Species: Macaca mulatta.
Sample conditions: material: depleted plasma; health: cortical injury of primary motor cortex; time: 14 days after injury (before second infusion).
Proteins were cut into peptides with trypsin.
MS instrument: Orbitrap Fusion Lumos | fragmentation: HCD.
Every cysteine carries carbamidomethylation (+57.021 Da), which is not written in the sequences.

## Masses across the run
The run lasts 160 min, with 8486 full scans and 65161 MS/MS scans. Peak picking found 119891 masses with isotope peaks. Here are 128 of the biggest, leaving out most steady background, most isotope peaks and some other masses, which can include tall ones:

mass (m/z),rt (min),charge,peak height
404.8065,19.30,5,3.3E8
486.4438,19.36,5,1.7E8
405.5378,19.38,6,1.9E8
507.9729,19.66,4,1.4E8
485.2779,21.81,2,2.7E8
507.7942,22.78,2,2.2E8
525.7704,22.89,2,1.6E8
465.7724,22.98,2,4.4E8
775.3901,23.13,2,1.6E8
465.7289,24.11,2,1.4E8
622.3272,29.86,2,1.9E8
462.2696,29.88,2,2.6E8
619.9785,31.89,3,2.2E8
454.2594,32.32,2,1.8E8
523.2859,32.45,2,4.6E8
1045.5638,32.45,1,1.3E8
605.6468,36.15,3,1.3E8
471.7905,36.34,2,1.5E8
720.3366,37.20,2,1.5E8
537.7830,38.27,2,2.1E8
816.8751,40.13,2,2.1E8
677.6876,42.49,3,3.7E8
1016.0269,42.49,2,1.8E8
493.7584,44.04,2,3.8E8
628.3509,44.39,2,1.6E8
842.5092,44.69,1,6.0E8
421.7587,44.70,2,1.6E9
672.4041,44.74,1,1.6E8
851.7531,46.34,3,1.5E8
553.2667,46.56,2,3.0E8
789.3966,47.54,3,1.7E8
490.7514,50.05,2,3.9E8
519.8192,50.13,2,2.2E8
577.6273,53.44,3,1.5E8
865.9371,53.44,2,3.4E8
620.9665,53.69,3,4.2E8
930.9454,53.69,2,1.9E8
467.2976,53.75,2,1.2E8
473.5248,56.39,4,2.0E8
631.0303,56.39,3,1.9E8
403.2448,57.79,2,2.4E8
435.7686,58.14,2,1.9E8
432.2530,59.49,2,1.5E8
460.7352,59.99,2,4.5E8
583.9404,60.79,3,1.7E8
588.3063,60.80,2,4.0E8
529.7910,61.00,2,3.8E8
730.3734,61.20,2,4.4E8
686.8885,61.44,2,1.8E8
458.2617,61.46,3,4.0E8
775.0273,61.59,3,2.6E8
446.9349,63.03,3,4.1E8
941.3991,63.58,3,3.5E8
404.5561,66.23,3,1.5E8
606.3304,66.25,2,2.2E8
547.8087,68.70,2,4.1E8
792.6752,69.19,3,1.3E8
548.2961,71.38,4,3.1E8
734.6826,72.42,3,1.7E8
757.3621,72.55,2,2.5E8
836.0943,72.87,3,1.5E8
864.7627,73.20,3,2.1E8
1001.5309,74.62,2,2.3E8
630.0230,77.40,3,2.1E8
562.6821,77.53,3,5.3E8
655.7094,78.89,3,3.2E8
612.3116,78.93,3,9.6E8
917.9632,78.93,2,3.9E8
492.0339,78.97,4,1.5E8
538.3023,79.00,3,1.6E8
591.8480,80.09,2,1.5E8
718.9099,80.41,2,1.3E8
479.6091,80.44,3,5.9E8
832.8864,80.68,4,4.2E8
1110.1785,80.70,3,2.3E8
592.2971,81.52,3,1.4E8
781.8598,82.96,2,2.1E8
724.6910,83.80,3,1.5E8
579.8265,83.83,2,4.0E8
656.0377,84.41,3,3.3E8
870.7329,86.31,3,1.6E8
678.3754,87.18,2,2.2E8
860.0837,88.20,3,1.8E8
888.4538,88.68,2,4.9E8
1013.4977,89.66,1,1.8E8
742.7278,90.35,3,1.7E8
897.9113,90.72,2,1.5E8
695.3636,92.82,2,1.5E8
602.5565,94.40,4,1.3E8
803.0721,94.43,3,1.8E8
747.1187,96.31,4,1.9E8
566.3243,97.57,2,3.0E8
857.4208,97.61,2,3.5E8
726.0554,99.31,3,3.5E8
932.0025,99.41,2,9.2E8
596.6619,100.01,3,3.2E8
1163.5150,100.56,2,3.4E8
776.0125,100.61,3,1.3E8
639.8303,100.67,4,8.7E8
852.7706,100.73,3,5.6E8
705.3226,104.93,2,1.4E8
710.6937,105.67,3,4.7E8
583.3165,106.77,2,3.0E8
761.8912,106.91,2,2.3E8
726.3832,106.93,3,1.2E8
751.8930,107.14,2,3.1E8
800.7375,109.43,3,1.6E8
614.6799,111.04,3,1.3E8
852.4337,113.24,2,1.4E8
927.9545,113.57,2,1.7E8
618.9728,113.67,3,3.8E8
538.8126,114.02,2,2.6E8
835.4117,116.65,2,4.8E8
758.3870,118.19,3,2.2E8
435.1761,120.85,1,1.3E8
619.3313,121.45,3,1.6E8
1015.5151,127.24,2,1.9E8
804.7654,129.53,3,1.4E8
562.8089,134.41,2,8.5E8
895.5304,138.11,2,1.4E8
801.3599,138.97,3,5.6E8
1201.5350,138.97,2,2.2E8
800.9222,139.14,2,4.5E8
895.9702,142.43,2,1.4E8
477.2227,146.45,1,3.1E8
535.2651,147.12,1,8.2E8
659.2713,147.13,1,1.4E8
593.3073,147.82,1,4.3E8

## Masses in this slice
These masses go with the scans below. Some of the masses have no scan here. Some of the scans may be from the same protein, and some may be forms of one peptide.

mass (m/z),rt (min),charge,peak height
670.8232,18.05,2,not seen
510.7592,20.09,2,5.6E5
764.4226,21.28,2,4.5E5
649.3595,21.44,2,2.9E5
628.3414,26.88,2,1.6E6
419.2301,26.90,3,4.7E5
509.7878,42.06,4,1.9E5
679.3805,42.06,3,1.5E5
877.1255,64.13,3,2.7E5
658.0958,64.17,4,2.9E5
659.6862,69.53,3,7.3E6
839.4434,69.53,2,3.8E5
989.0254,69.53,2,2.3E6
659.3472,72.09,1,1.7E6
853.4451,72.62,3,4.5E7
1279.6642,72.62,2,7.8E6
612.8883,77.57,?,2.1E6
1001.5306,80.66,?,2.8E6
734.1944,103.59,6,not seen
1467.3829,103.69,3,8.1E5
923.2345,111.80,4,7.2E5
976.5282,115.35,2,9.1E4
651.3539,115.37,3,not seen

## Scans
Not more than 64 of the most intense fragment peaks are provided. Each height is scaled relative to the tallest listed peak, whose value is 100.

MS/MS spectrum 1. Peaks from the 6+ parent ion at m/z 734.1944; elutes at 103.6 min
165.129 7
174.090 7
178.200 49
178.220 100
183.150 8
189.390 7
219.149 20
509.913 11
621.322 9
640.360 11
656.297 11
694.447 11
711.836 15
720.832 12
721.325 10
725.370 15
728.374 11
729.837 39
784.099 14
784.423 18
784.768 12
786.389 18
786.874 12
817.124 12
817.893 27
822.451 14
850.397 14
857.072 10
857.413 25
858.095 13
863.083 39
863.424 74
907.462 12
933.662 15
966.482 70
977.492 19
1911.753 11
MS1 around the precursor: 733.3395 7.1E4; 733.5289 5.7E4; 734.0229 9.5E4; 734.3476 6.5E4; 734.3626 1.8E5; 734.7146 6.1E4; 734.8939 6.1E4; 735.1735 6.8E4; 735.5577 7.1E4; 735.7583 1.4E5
Fragment annotation: [(863.424, "y23+++ iso1"), (966.482, "y16++"), (729.837, "b14++"), (863.083, "y23+++"), (817.893, "y13++"), (786.389, "b15++"), (725.370, "y11++"), (850.397, "b16++"), (720.832, "b14-H2O++"), (721.325, "b14-NH3++")]
Shortlist:
  TPFITHPGYDTGNGIQLPGTSGQQPTVGQQMIFEEHGFRR with an M+1 precursor (confidence 55%)
  other (confidence 45%)
Source protein: Fibronectin (FN1, G7N8U7), if the peptide is right

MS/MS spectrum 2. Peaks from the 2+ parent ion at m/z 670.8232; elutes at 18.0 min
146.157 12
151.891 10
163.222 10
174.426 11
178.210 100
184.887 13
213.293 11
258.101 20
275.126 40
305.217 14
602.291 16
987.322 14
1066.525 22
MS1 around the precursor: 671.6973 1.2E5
Fragment annotation: [(275.126, "b2"), (1066.525, "y9"), (602.291, "y10++")]
Shortlist:
  HHPEHMSGRPR (confidence 60%)
  other (confidence 40%)
Source protein: Fibronectin (FN1, G7N8U7), if the peptide is right

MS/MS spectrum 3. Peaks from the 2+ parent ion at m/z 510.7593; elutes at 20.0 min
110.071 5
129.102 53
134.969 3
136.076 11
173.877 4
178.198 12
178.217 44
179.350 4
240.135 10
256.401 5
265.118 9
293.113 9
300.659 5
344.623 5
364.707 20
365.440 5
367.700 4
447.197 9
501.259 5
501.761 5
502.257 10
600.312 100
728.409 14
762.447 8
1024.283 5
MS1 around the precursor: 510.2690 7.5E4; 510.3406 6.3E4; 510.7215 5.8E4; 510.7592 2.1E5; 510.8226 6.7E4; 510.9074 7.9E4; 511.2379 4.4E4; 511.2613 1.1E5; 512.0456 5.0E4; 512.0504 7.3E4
Fragment annotation: [(600.312, "y6"), (364.707, "y7++"), (728.409, "y7"), (136.076, "immonium Y"), (265.118, "a2"), (293.113, "b2"), (300.659, "y6++")]
Shortlist:
  YEKPGSSPR (confidence 90%)
Source protein: Fibronectin (FN1, G7N8U7)

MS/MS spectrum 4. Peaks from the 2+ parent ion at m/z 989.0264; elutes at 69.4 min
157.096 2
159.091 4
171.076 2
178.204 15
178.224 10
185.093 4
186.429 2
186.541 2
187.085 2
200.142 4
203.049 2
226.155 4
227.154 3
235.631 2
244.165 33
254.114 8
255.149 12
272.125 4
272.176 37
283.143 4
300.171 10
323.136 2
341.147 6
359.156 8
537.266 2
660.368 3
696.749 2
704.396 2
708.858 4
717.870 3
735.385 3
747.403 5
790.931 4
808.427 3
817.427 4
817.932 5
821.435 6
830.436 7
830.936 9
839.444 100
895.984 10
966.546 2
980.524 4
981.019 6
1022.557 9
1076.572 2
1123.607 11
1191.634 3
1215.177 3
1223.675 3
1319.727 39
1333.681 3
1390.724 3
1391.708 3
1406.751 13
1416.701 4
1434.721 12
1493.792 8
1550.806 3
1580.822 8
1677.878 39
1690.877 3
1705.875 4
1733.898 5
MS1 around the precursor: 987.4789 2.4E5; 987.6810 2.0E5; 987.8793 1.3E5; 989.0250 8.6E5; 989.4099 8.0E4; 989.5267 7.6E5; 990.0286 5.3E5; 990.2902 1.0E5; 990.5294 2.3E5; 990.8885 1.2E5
Fragment annotation: [(839.444, "y16++"), (1677.878, "y16"), (1319.727, "y12"), (272.176, "a2"), (244.165, "y2"), (1406.751, "y13"), (1123.607, "y10"), (300.171, "b2"), (895.984, "y17++"), (1022.557, "y9"), (830.936, "y16-NH3++"), (359.156, "PSSS internal"), (1493.792, "y14"), (254.114, "PSS-H2O internal"), (1580.822, "y15"), (830.436, "y16-H2O++"), (747.403, "y14++"), (226.155, "y2-H2O"), (159.091, "immonium W"), (272.125, "PSS internal"), (185.093, "PS internal"), (660.368, "y12++"), (157.096, "PS-CO internal")]
Shortlist:
  WLPSSSPVTGYRVTTTPK (confidence 99%)
Source protein: Fibronectin (FN1, G7N8U7)

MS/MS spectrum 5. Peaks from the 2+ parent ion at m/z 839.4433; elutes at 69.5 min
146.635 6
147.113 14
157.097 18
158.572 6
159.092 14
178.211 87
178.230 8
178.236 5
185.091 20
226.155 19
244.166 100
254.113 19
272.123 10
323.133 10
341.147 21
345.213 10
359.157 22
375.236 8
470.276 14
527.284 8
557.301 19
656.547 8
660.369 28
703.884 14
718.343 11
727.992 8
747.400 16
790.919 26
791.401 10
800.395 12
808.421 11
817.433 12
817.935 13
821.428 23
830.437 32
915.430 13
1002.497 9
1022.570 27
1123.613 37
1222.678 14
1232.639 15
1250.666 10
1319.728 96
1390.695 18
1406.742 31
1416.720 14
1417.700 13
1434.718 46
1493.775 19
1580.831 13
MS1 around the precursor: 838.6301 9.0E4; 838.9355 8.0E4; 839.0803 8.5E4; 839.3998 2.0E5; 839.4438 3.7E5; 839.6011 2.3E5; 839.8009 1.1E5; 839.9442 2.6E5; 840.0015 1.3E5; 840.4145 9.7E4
Compared with scan 4, this peptide measures about 299.17 Da lighter. The two peak together, so the shorter may have broken off the longer in the ion source. The peaks in common include scan 4's y9, y10, y12, y12++, y13, y14, y14++ and y15.
Fragment annotation: [(244.166, "y2"), (1319.728, "y12"), (1434.718, "b14"), (1123.613, "y10"), (830.437, "p-H2O++"), (1406.742, "y13"), (660.369, "y12++"), (1022.570, "y9"), (790.919, "y15++"), (359.157, "b4"), (341.147, "b4-H2O"), (185.091, "b2"), (1493.775, "y14"), (226.155, "y2-H2O"), (254.113, "b3-H2O"), (157.097, "a2"), (747.400, "y14++"), (1232.639, "b12"), (1416.720, "b14-H2O"), (703.884, "y13++"), (147.113, "y1"), (1222.678, "y11"), (1417.700, "b14-NH3"), (1580.831, "y15"), (345.213, "y3"), (272.123, "b3")]
Shortlist:
  PSSSPVTGYRVTTTPK (confidence 99%)
Source protein: Fibronectin (FN1, G7N8U7)

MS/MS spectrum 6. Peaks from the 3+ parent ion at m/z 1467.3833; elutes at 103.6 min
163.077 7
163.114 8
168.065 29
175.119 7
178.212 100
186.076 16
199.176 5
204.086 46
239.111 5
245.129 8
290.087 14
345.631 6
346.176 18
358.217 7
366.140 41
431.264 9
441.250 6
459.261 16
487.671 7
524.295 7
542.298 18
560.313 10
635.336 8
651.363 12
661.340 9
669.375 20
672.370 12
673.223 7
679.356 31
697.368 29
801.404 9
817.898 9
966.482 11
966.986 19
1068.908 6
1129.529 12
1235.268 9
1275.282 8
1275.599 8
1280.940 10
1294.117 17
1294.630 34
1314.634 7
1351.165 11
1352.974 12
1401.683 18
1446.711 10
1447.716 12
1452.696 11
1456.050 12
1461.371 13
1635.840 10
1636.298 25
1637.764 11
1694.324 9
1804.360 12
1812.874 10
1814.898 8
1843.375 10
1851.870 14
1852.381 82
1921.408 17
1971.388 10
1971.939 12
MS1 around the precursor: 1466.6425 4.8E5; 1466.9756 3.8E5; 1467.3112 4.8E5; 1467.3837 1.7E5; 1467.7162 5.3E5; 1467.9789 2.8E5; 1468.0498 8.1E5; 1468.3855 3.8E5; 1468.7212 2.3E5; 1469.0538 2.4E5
Fragment annotation: [(1852.381, "y34++"), (1294.630, "y23++"), (679.356, "b6-H2O"), (697.368, "b6"), (1636.298, "y30++"), (669.375, "a6"), (966.986, "y16++ iso1"), (542.298, "b5-H2O"), (346.176, "b3"), (459.261, "b4"), (1461.371, "p-H2O+++"), (672.370, "y5"), (1129.529, "b10"), (1351.165, "y24++"), (966.482, "y16++"), (560.313, "b5"), (1843.375, "y34-H2O++"), (1812.874, "b17"), (431.264, "a4"), (801.404, "y6"), (817.898, "y13++"), (175.119, "y1"), (441.250, "b4-H2O")]
Shortlist:
  TPFITHPGYDTGNGIQLPGTSGQ(+0.98)QPTVGQQMIFEEHGFRR (confidence 30%)
  TPFITHPGYDTGNGIQLPGTSGQQ(+0.98)PTVGQQMIFEEHGFRR (confidence 30%)
  TPFITHPGYDTGN(+0.98)GIQLPGTSGQQPTVGQQMIFEEHGFRR (confidence 15%)
  TPFITHPGYDTGNGIQLPGTSGQQPTVGQQMIFEEHGFRR with an M+1 precursor (confidence 5%)
  other (confidence 20%)
Deamidation and a 13C precursor both add about 1 Da.
Source protein: Fibronectin (FN1, G7N8U7)

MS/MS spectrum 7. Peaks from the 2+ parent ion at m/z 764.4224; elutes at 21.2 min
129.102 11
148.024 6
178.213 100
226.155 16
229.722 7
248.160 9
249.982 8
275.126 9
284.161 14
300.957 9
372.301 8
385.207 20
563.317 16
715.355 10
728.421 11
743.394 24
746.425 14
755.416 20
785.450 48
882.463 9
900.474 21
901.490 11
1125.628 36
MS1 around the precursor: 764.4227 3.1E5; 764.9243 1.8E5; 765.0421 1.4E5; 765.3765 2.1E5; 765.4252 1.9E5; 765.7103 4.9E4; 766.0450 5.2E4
Fragment annotation: [(785.450, "y8"), (1125.628, "y11"), (743.394, "b7"), (900.474, "y9"), (755.416, "p-H2O++"), (385.207, "b4-H2O"), (226.155, "PK internal"), (563.317, "y11++"), (284.161, "b3-H2O"), (728.421, "y7"), (129.102, "y1-H2O"), (248.160, "y2"), (882.463, "y9-H2O")]
Shortlist:
  VTTTPKN(+0.98)GPGPTKTK (confidence 90%)
Source protein: Fibronectin (FN1, G7N8U7)

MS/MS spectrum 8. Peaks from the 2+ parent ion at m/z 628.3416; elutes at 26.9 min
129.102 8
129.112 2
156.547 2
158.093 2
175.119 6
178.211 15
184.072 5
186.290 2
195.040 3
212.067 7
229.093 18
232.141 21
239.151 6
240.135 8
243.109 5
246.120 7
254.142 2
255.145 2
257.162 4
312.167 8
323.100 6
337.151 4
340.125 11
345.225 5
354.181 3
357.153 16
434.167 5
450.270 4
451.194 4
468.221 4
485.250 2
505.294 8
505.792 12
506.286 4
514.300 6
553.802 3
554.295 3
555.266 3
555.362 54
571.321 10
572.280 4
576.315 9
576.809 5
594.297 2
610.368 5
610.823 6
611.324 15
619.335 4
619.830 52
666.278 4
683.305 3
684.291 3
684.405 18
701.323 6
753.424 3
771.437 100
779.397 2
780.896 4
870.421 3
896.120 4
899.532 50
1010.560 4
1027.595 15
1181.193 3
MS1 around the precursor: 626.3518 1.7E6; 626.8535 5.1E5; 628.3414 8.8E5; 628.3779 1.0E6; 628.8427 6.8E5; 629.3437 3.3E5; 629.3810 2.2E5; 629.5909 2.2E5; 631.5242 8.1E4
Fragment annotation: [(771.437, "y7"), (555.362, "y5"), (619.830, "p-NH3++"), (899.532, "y8"), (232.141, "y2"), (684.405, "y6"), (229.093, "b2"), (357.153, "b3"), (1027.595, "y9"), (505.792, "y9-NH3++"), (340.125, "b3-NH3"), (571.321, "y10++"), (505.294, "y9-H2O++"), (212.067, "b2-NH3"), (701.323, "b6"), (175.119, "y1"), (514.300, "y9++"), (345.225, "y3"), (243.109, "NQ internal"), (1010.560, "y9-NH3"), (468.221, "b4-NH3"), (572.280, "b5"), (619.335, "p-H2O++"), (257.162, "QK internal"), (450.270, "y8++"), (684.291, "b6-NH3"), (683.305, "b6-H2O"), (753.424, "y7-H2O"), (485.250, "b4"), (158.093, "y1-NH3"), (129.112, "immonium R")]
Shortlist:
  NNQKSEPLIGR (confidence 99%)
Source protein: Fibronectin (FN1, G7N8U7)

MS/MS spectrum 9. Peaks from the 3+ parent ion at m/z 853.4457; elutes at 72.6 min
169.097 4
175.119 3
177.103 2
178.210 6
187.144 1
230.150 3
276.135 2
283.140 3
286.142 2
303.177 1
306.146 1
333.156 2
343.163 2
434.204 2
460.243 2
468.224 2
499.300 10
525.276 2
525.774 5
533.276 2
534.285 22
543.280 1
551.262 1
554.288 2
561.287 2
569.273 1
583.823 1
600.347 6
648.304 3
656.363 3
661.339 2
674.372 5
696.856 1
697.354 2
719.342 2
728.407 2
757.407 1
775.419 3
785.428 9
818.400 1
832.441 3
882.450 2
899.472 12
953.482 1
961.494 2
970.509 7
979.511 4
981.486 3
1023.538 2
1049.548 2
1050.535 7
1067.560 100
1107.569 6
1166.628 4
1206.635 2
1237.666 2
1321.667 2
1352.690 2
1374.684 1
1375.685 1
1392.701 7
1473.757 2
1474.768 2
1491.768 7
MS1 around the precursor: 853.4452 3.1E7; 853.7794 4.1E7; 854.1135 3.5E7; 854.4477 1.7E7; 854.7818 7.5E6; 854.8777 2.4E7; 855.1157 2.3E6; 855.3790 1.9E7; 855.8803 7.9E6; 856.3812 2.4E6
Fragment annotation: [(1067.560, "y10"), (534.285, "y10++"), (899.472, "y8"), (499.300, "y4"), (785.428, "y7"), (1050.535, "y10-NH3"), (970.509, "y9"), (1491.768, "b14"), (1392.701, "b13"), (600.347, "y5"), (1107.569, "b10"), (525.774, "y10-NH3++"), (674.372, "b6"), (979.511, "b9"), (169.097, "PA internal"), (1166.628, "y11"), (283.140, "PAN internal"), (832.441, "b8"), (775.419, "b7"), (175.119, "y1"), (230.150, "b2"), (656.363, "b6-H2O"), (661.339, "b12++"), (1352.690, "y13"), (728.407, "y6"), (434.204, "TGFQ internal"), (1321.667, "b12"), (525.276, "y10-H2O++"), (1049.548, "y10-H2O"), (961.494, "b9-H2O"), (343.163, "QVD internal"), (286.142, "VDA internal"), (468.224, "PANGQ internal"), (333.156, "GFQ internal"), (276.135, "FQ internal"), (561.287, "b5"), (1474.768, "b14-H2O iso1"), (554.288, "b10++"), (882.450, "y8-NH3"), (697.354, "b13++ iso1"), (460.243, "b4"), (1206.635, "b11"), (1473.757, "b14-H2O"), (1237.666, "y12"), (306.146, "TGF internal"), (569.273, "PANGQT internal"), (1375.685, "b13-NH3"), (1374.684, "b13-H2O"), (757.407, "b7-H2O"), (543.280, "b5-H2O"), (953.482, "y9-NH3"), (583.823, "y11++"), (303.177, "y2"), (696.856, "b13++")]
Shortlist:
  TKTETITGFQVDAVPANGQTPVQR (confidence 99%)
Source protein: Fibronectin (FN1, G7N8U7)

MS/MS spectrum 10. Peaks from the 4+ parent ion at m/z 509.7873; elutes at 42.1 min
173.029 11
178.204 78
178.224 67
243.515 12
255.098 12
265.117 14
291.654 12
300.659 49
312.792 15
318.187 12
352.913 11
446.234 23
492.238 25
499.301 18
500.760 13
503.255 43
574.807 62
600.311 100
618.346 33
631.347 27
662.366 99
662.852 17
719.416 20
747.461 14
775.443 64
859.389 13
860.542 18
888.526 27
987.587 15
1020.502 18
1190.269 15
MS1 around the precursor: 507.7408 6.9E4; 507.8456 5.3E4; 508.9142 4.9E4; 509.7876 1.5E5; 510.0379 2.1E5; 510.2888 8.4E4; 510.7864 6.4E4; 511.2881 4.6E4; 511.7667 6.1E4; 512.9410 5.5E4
Fragment annotation: [(600.311, "y6"), (662.366, "b6"), (775.443, "b7"), (574.807, "y10++"), (300.659, "y6++"), (503.255, "y5"), (631.347, "y11++"), (888.526, "b8"), (446.234, "y4"), (499.301, "b5"), (1020.502, "y9"), (291.654, "y6-H2O++")]
Shortlist:
  ARITGYIIKYEKPGSSPR (confidence 90%)
Source protein: Fibronectin (FN1, G7N8U7)

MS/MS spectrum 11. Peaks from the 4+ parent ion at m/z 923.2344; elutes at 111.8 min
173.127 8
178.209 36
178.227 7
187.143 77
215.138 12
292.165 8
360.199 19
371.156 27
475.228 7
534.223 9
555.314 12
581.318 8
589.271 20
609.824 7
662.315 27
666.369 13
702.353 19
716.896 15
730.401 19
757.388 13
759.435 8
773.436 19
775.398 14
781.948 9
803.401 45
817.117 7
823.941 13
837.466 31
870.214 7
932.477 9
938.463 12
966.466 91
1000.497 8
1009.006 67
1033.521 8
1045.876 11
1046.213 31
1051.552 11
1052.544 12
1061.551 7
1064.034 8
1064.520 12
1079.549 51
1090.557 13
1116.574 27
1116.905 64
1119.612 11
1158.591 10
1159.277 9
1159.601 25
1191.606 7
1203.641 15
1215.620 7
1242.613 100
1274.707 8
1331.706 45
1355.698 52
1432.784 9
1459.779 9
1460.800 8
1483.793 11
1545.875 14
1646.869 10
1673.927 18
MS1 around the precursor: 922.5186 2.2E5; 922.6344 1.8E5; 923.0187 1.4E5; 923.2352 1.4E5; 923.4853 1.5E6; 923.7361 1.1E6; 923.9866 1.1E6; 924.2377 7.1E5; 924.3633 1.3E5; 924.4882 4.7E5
Fragment annotation: [(1242.613, "y10"), (966.466, "y8"), (187.143, "a2"), (1009.006, "y17++"), (1116.905, "y29+++ iso1"), (1355.698, "y11"), (1079.549, "y9"), (803.401, "y7"), (837.466, "b15++"), (1046.213, "y27+++ iso1"), (1116.574, "y29+++"), (662.315, "PGTDYK internal"), (371.156, "PGTD internal"), (1159.601, "b21-NH3++"), (589.271, "y5"), (360.199, "y3"), (773.436, "b14++"), (702.353, "y6"), (1673.927, "b15"), (716.896, "b13++"), (1545.875, "b14"), (215.138, "b2"), (1064.520, "y18-NH3++"), (555.314, "b5"), (1045.876, "y27+++"), (1483.793, "y12"), (1646.869, "y13"), (1159.277, "y30+++"), (1432.784, "b13"), (534.223, "PGTDY internal"), (1064.034, "y18-H2O++"), (292.165, "YK internal"), (1274.707, "b11"), (1000.497, "y17-NH3++"), (581.318, "b10++"), (475.228, "y4")]
Shortlist:
  TIKPDVRSYTITGLQPGTDYKIYLYTLNDNAR (confidence 98%)
Source protein: Fibronectin (FN1, G7N8U7)

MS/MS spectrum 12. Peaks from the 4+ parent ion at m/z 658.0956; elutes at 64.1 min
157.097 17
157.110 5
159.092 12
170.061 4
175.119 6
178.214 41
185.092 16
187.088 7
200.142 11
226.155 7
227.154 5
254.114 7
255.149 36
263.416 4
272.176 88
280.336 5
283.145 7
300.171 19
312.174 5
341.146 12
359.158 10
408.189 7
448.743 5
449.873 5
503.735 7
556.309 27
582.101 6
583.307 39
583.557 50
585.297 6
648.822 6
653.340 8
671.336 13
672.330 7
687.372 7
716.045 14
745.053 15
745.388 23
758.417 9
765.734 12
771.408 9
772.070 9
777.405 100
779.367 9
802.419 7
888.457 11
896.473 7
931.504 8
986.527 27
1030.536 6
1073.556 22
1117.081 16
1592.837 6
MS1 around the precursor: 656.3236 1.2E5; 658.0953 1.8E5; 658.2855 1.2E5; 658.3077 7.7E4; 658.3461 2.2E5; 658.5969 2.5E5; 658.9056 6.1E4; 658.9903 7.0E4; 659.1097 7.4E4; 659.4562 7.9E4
Compared with scan 4, this peptide measures about 652.32 Da heavier. Shared peaks include scan 4's b2. Shifted by that mass, divided by the ion's charge: scan 4's y2 to 896.473 (y9 here), y12++ to 986.527 (y19++ here), y14++ to 1073.556 (y21++ here).
Fragment annotation: [(777.405, "y23+++"), (272.176, "a2"), (583.557, "y23++++ iso1"), (583.307, "y23++++"), (986.527, "y19++"), (556.309, "y6"), (745.388, "y22+++ iso1"), (1073.556, "y21++"), (300.171, "b2"), (157.097, "PS-CO internal"), (185.092, "PS internal"), (1117.081, "y22++"), (745.053, "y22+++"), (716.045, "y21+++"), (671.336, "y7"), (159.092, "immonium W"), (888.457, "y17++"), (359.158, "PSSS internal"), (226.155, "PK internal"), (896.473, "y9"), (448.743, "y9++")]
Shortlist:
  WLPSSSPVTGYRVTTTPKN(+0.98)GPGPTK (confidence 90%)
Source protein: Fibronectin (FN1, G7N8U7)

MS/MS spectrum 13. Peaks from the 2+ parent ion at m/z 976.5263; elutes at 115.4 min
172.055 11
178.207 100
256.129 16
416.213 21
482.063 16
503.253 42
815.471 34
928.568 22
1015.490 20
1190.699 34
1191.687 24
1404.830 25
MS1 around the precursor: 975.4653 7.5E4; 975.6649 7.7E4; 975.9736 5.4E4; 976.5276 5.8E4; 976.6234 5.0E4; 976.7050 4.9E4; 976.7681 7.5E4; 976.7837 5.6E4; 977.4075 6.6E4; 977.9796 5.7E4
Fragment annotation: [(503.253, "y4"), (815.471, "y7"), (1190.699, "y10"), (1404.830, "y12"), (928.568, "y8"), (256.129, "b3")]
Shortlist:
  PGTEYTIYVIALKNNQK (confidence 90%)
Source protein: Fibronectin (FN1, G7N8U7)

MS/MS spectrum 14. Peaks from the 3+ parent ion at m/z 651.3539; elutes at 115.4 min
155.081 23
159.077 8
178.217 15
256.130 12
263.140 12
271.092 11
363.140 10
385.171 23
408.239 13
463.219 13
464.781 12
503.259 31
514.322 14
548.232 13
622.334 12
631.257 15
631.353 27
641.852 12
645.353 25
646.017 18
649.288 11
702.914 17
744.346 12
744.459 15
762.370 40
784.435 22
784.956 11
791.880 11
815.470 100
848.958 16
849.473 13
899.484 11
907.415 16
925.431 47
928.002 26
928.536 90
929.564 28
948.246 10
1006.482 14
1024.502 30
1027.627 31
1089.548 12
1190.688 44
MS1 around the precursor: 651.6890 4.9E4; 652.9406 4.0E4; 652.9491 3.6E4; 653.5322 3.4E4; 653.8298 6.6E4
Same neutral mass as scan 13, at another charge and at about the same time. Recurring here: that scan's b3, y4, y7 and y10.
Fragment annotation: [(815.470, "y7"), (925.431, "b8"), (1190.688, "y10"), (762.370, "b7"), (1027.627, "y9"), (503.259, "y4"), (1024.502, "b9"), (631.353, "y5"), (928.002, "y16++"), (645.353, "p-H2O+++"), (155.081, "b2"), (385.171, "b4"), (784.435, "y13++"), (702.914, "y12++"), (907.415, "b8-H2O"), (848.958, "y14++"), (1006.482, "b9-H2O"), (514.322, "y9++"), (548.232, "b5"), (408.239, "y7++"), (744.346, "b7-H2O"), (464.781, "y8++"), (256.130, "b3"), (263.140, "YV internal"), (899.484, "y15++"), (649.288, "b6"), (159.077, "GT internal")]
Shortlist:
  PGTEYTIYVIALKNNQK (confidence 99%)
Source protein: Fibronectin (FN1, G7N8U7)

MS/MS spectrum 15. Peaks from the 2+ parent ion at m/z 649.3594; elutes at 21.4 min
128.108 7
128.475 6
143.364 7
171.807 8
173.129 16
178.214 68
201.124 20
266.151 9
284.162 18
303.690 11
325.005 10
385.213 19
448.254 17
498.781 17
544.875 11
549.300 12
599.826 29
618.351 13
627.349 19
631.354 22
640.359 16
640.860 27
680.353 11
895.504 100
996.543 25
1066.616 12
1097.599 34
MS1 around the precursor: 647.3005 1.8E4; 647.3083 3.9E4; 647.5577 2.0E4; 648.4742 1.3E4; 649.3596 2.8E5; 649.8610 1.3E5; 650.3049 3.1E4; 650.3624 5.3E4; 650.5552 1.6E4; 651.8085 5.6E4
Fragment annotation: [(895.504, "y9"), (1097.599, "y11"), (599.826, "y12++"), (996.543, "y10"), (201.124, "b2"), (385.213, "b4-H2O"), (284.162, "b3-H2O"), (448.254, "y9++"), (498.781, "y10++"), (640.359, "p-H2O++"), (173.129, "a2"), (549.300, "y11++")]
Shortlist:
  VTTTPKNGPGPTK (confidence 90%)
Source protein: Fibronectin (FN1, G7N8U7)

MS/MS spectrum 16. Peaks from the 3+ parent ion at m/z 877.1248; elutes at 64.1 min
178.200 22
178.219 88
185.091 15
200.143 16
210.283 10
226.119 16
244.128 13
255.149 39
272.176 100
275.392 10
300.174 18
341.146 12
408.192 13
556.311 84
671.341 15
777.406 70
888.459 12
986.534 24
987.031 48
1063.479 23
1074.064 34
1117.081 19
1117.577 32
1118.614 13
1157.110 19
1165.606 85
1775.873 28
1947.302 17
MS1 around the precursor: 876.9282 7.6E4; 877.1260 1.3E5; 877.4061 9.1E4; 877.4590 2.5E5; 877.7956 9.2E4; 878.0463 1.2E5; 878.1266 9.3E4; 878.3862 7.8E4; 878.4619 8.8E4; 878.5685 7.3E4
Same neutral mass as scan 12, at another charge and at about the same time. Recurring here: that scan's b2, y6, y7, y19++, y22++ and y23+++.
Fragment annotation: [(272.176, "a2"), (1165.606, "y23++"), (556.311, "y6"), (777.406, "y23+++"), (987.031, "y19++ iso1"), (1117.577, "y22++ iso1"), (986.534, "y19++"), (1117.081, "y22++"), (300.174, "b2"), (671.341, "y7"), (185.091, "PS internal")]
Shortlist:
  WLPSSSPVTGYRVTTTPKN(+0.98)GPGPTK (confidence 90%)
Source protein: Fibronectin (FN1, G7N8U7)

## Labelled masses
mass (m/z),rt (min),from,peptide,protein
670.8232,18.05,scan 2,HHPEHMSGRPR (uncertain),"FN1, if the peptide is right"
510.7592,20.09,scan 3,YEKPGSSPR,FN1
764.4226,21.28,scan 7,VTTTPKN(+0.98)GPGPTKTK,FN1
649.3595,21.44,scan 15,VTTTPKNGPGPTK,FN1
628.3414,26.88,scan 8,NNQKSEPLIGR,FN1
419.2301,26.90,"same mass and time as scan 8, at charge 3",NNQKSEPLIGR,FN1
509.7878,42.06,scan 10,ARITGYIIKYEKPGSSPR,FN1
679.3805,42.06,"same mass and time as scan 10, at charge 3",ARITGYIIKYEKPGSSPR,FN1
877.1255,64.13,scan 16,WLPSSSPVTGYRVTTTPKN(+0.98)GPGPTK,FN1
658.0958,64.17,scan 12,WLPSSSPVTGYRVTTTPKN(+0.98)GPGPTK,FN1
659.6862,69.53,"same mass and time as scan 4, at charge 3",WLPSSSPVTGYRVTTTPK,FN1
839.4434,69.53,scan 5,PSSSPVTGYRVTTTPK,FN1
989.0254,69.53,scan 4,WLPSSSPVTGYRVTTTPK,FN1
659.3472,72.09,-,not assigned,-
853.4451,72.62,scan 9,TKTETITGFQVDAVPANGQTPVQR,FN1
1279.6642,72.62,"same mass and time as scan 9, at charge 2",TKTETITGFQVDAVPANGQTPVQR,FN1
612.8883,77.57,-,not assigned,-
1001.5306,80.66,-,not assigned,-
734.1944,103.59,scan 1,TPFITHPGYDTGNGIQLPGTSGQQPTVGQQMIFEEHGFRR with an M+1 precursor (uncertain),"FN1, if the peptide is right"
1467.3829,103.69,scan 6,TPFITHPGYDTGNGIQLPGTSGQ(+0.98)QPTVGQQMIFEEHGFRR (uncertain),FN1
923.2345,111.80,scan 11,TIKPDVRSYTITGLQPGTDYKIYLYTLNDNAR,FN1
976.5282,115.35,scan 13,PGTEYTIYVIALKNNQK,FN1
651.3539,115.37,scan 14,PGTEYTIYVIALKNNQK,FN1

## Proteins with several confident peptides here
- Scans 3, 4, 5, 6, 7, 8, 9, 10, 11, 12, 13, 14, 15 and 16: 12 peptides of Fibronectin (FN1, G7N8U7). These scans cover residues 1653-1679, 1927-1982, 2019-2036, 2056-2079 and 2111-2150 of its 2477 residues. Scans 1 and 2 may belong here too.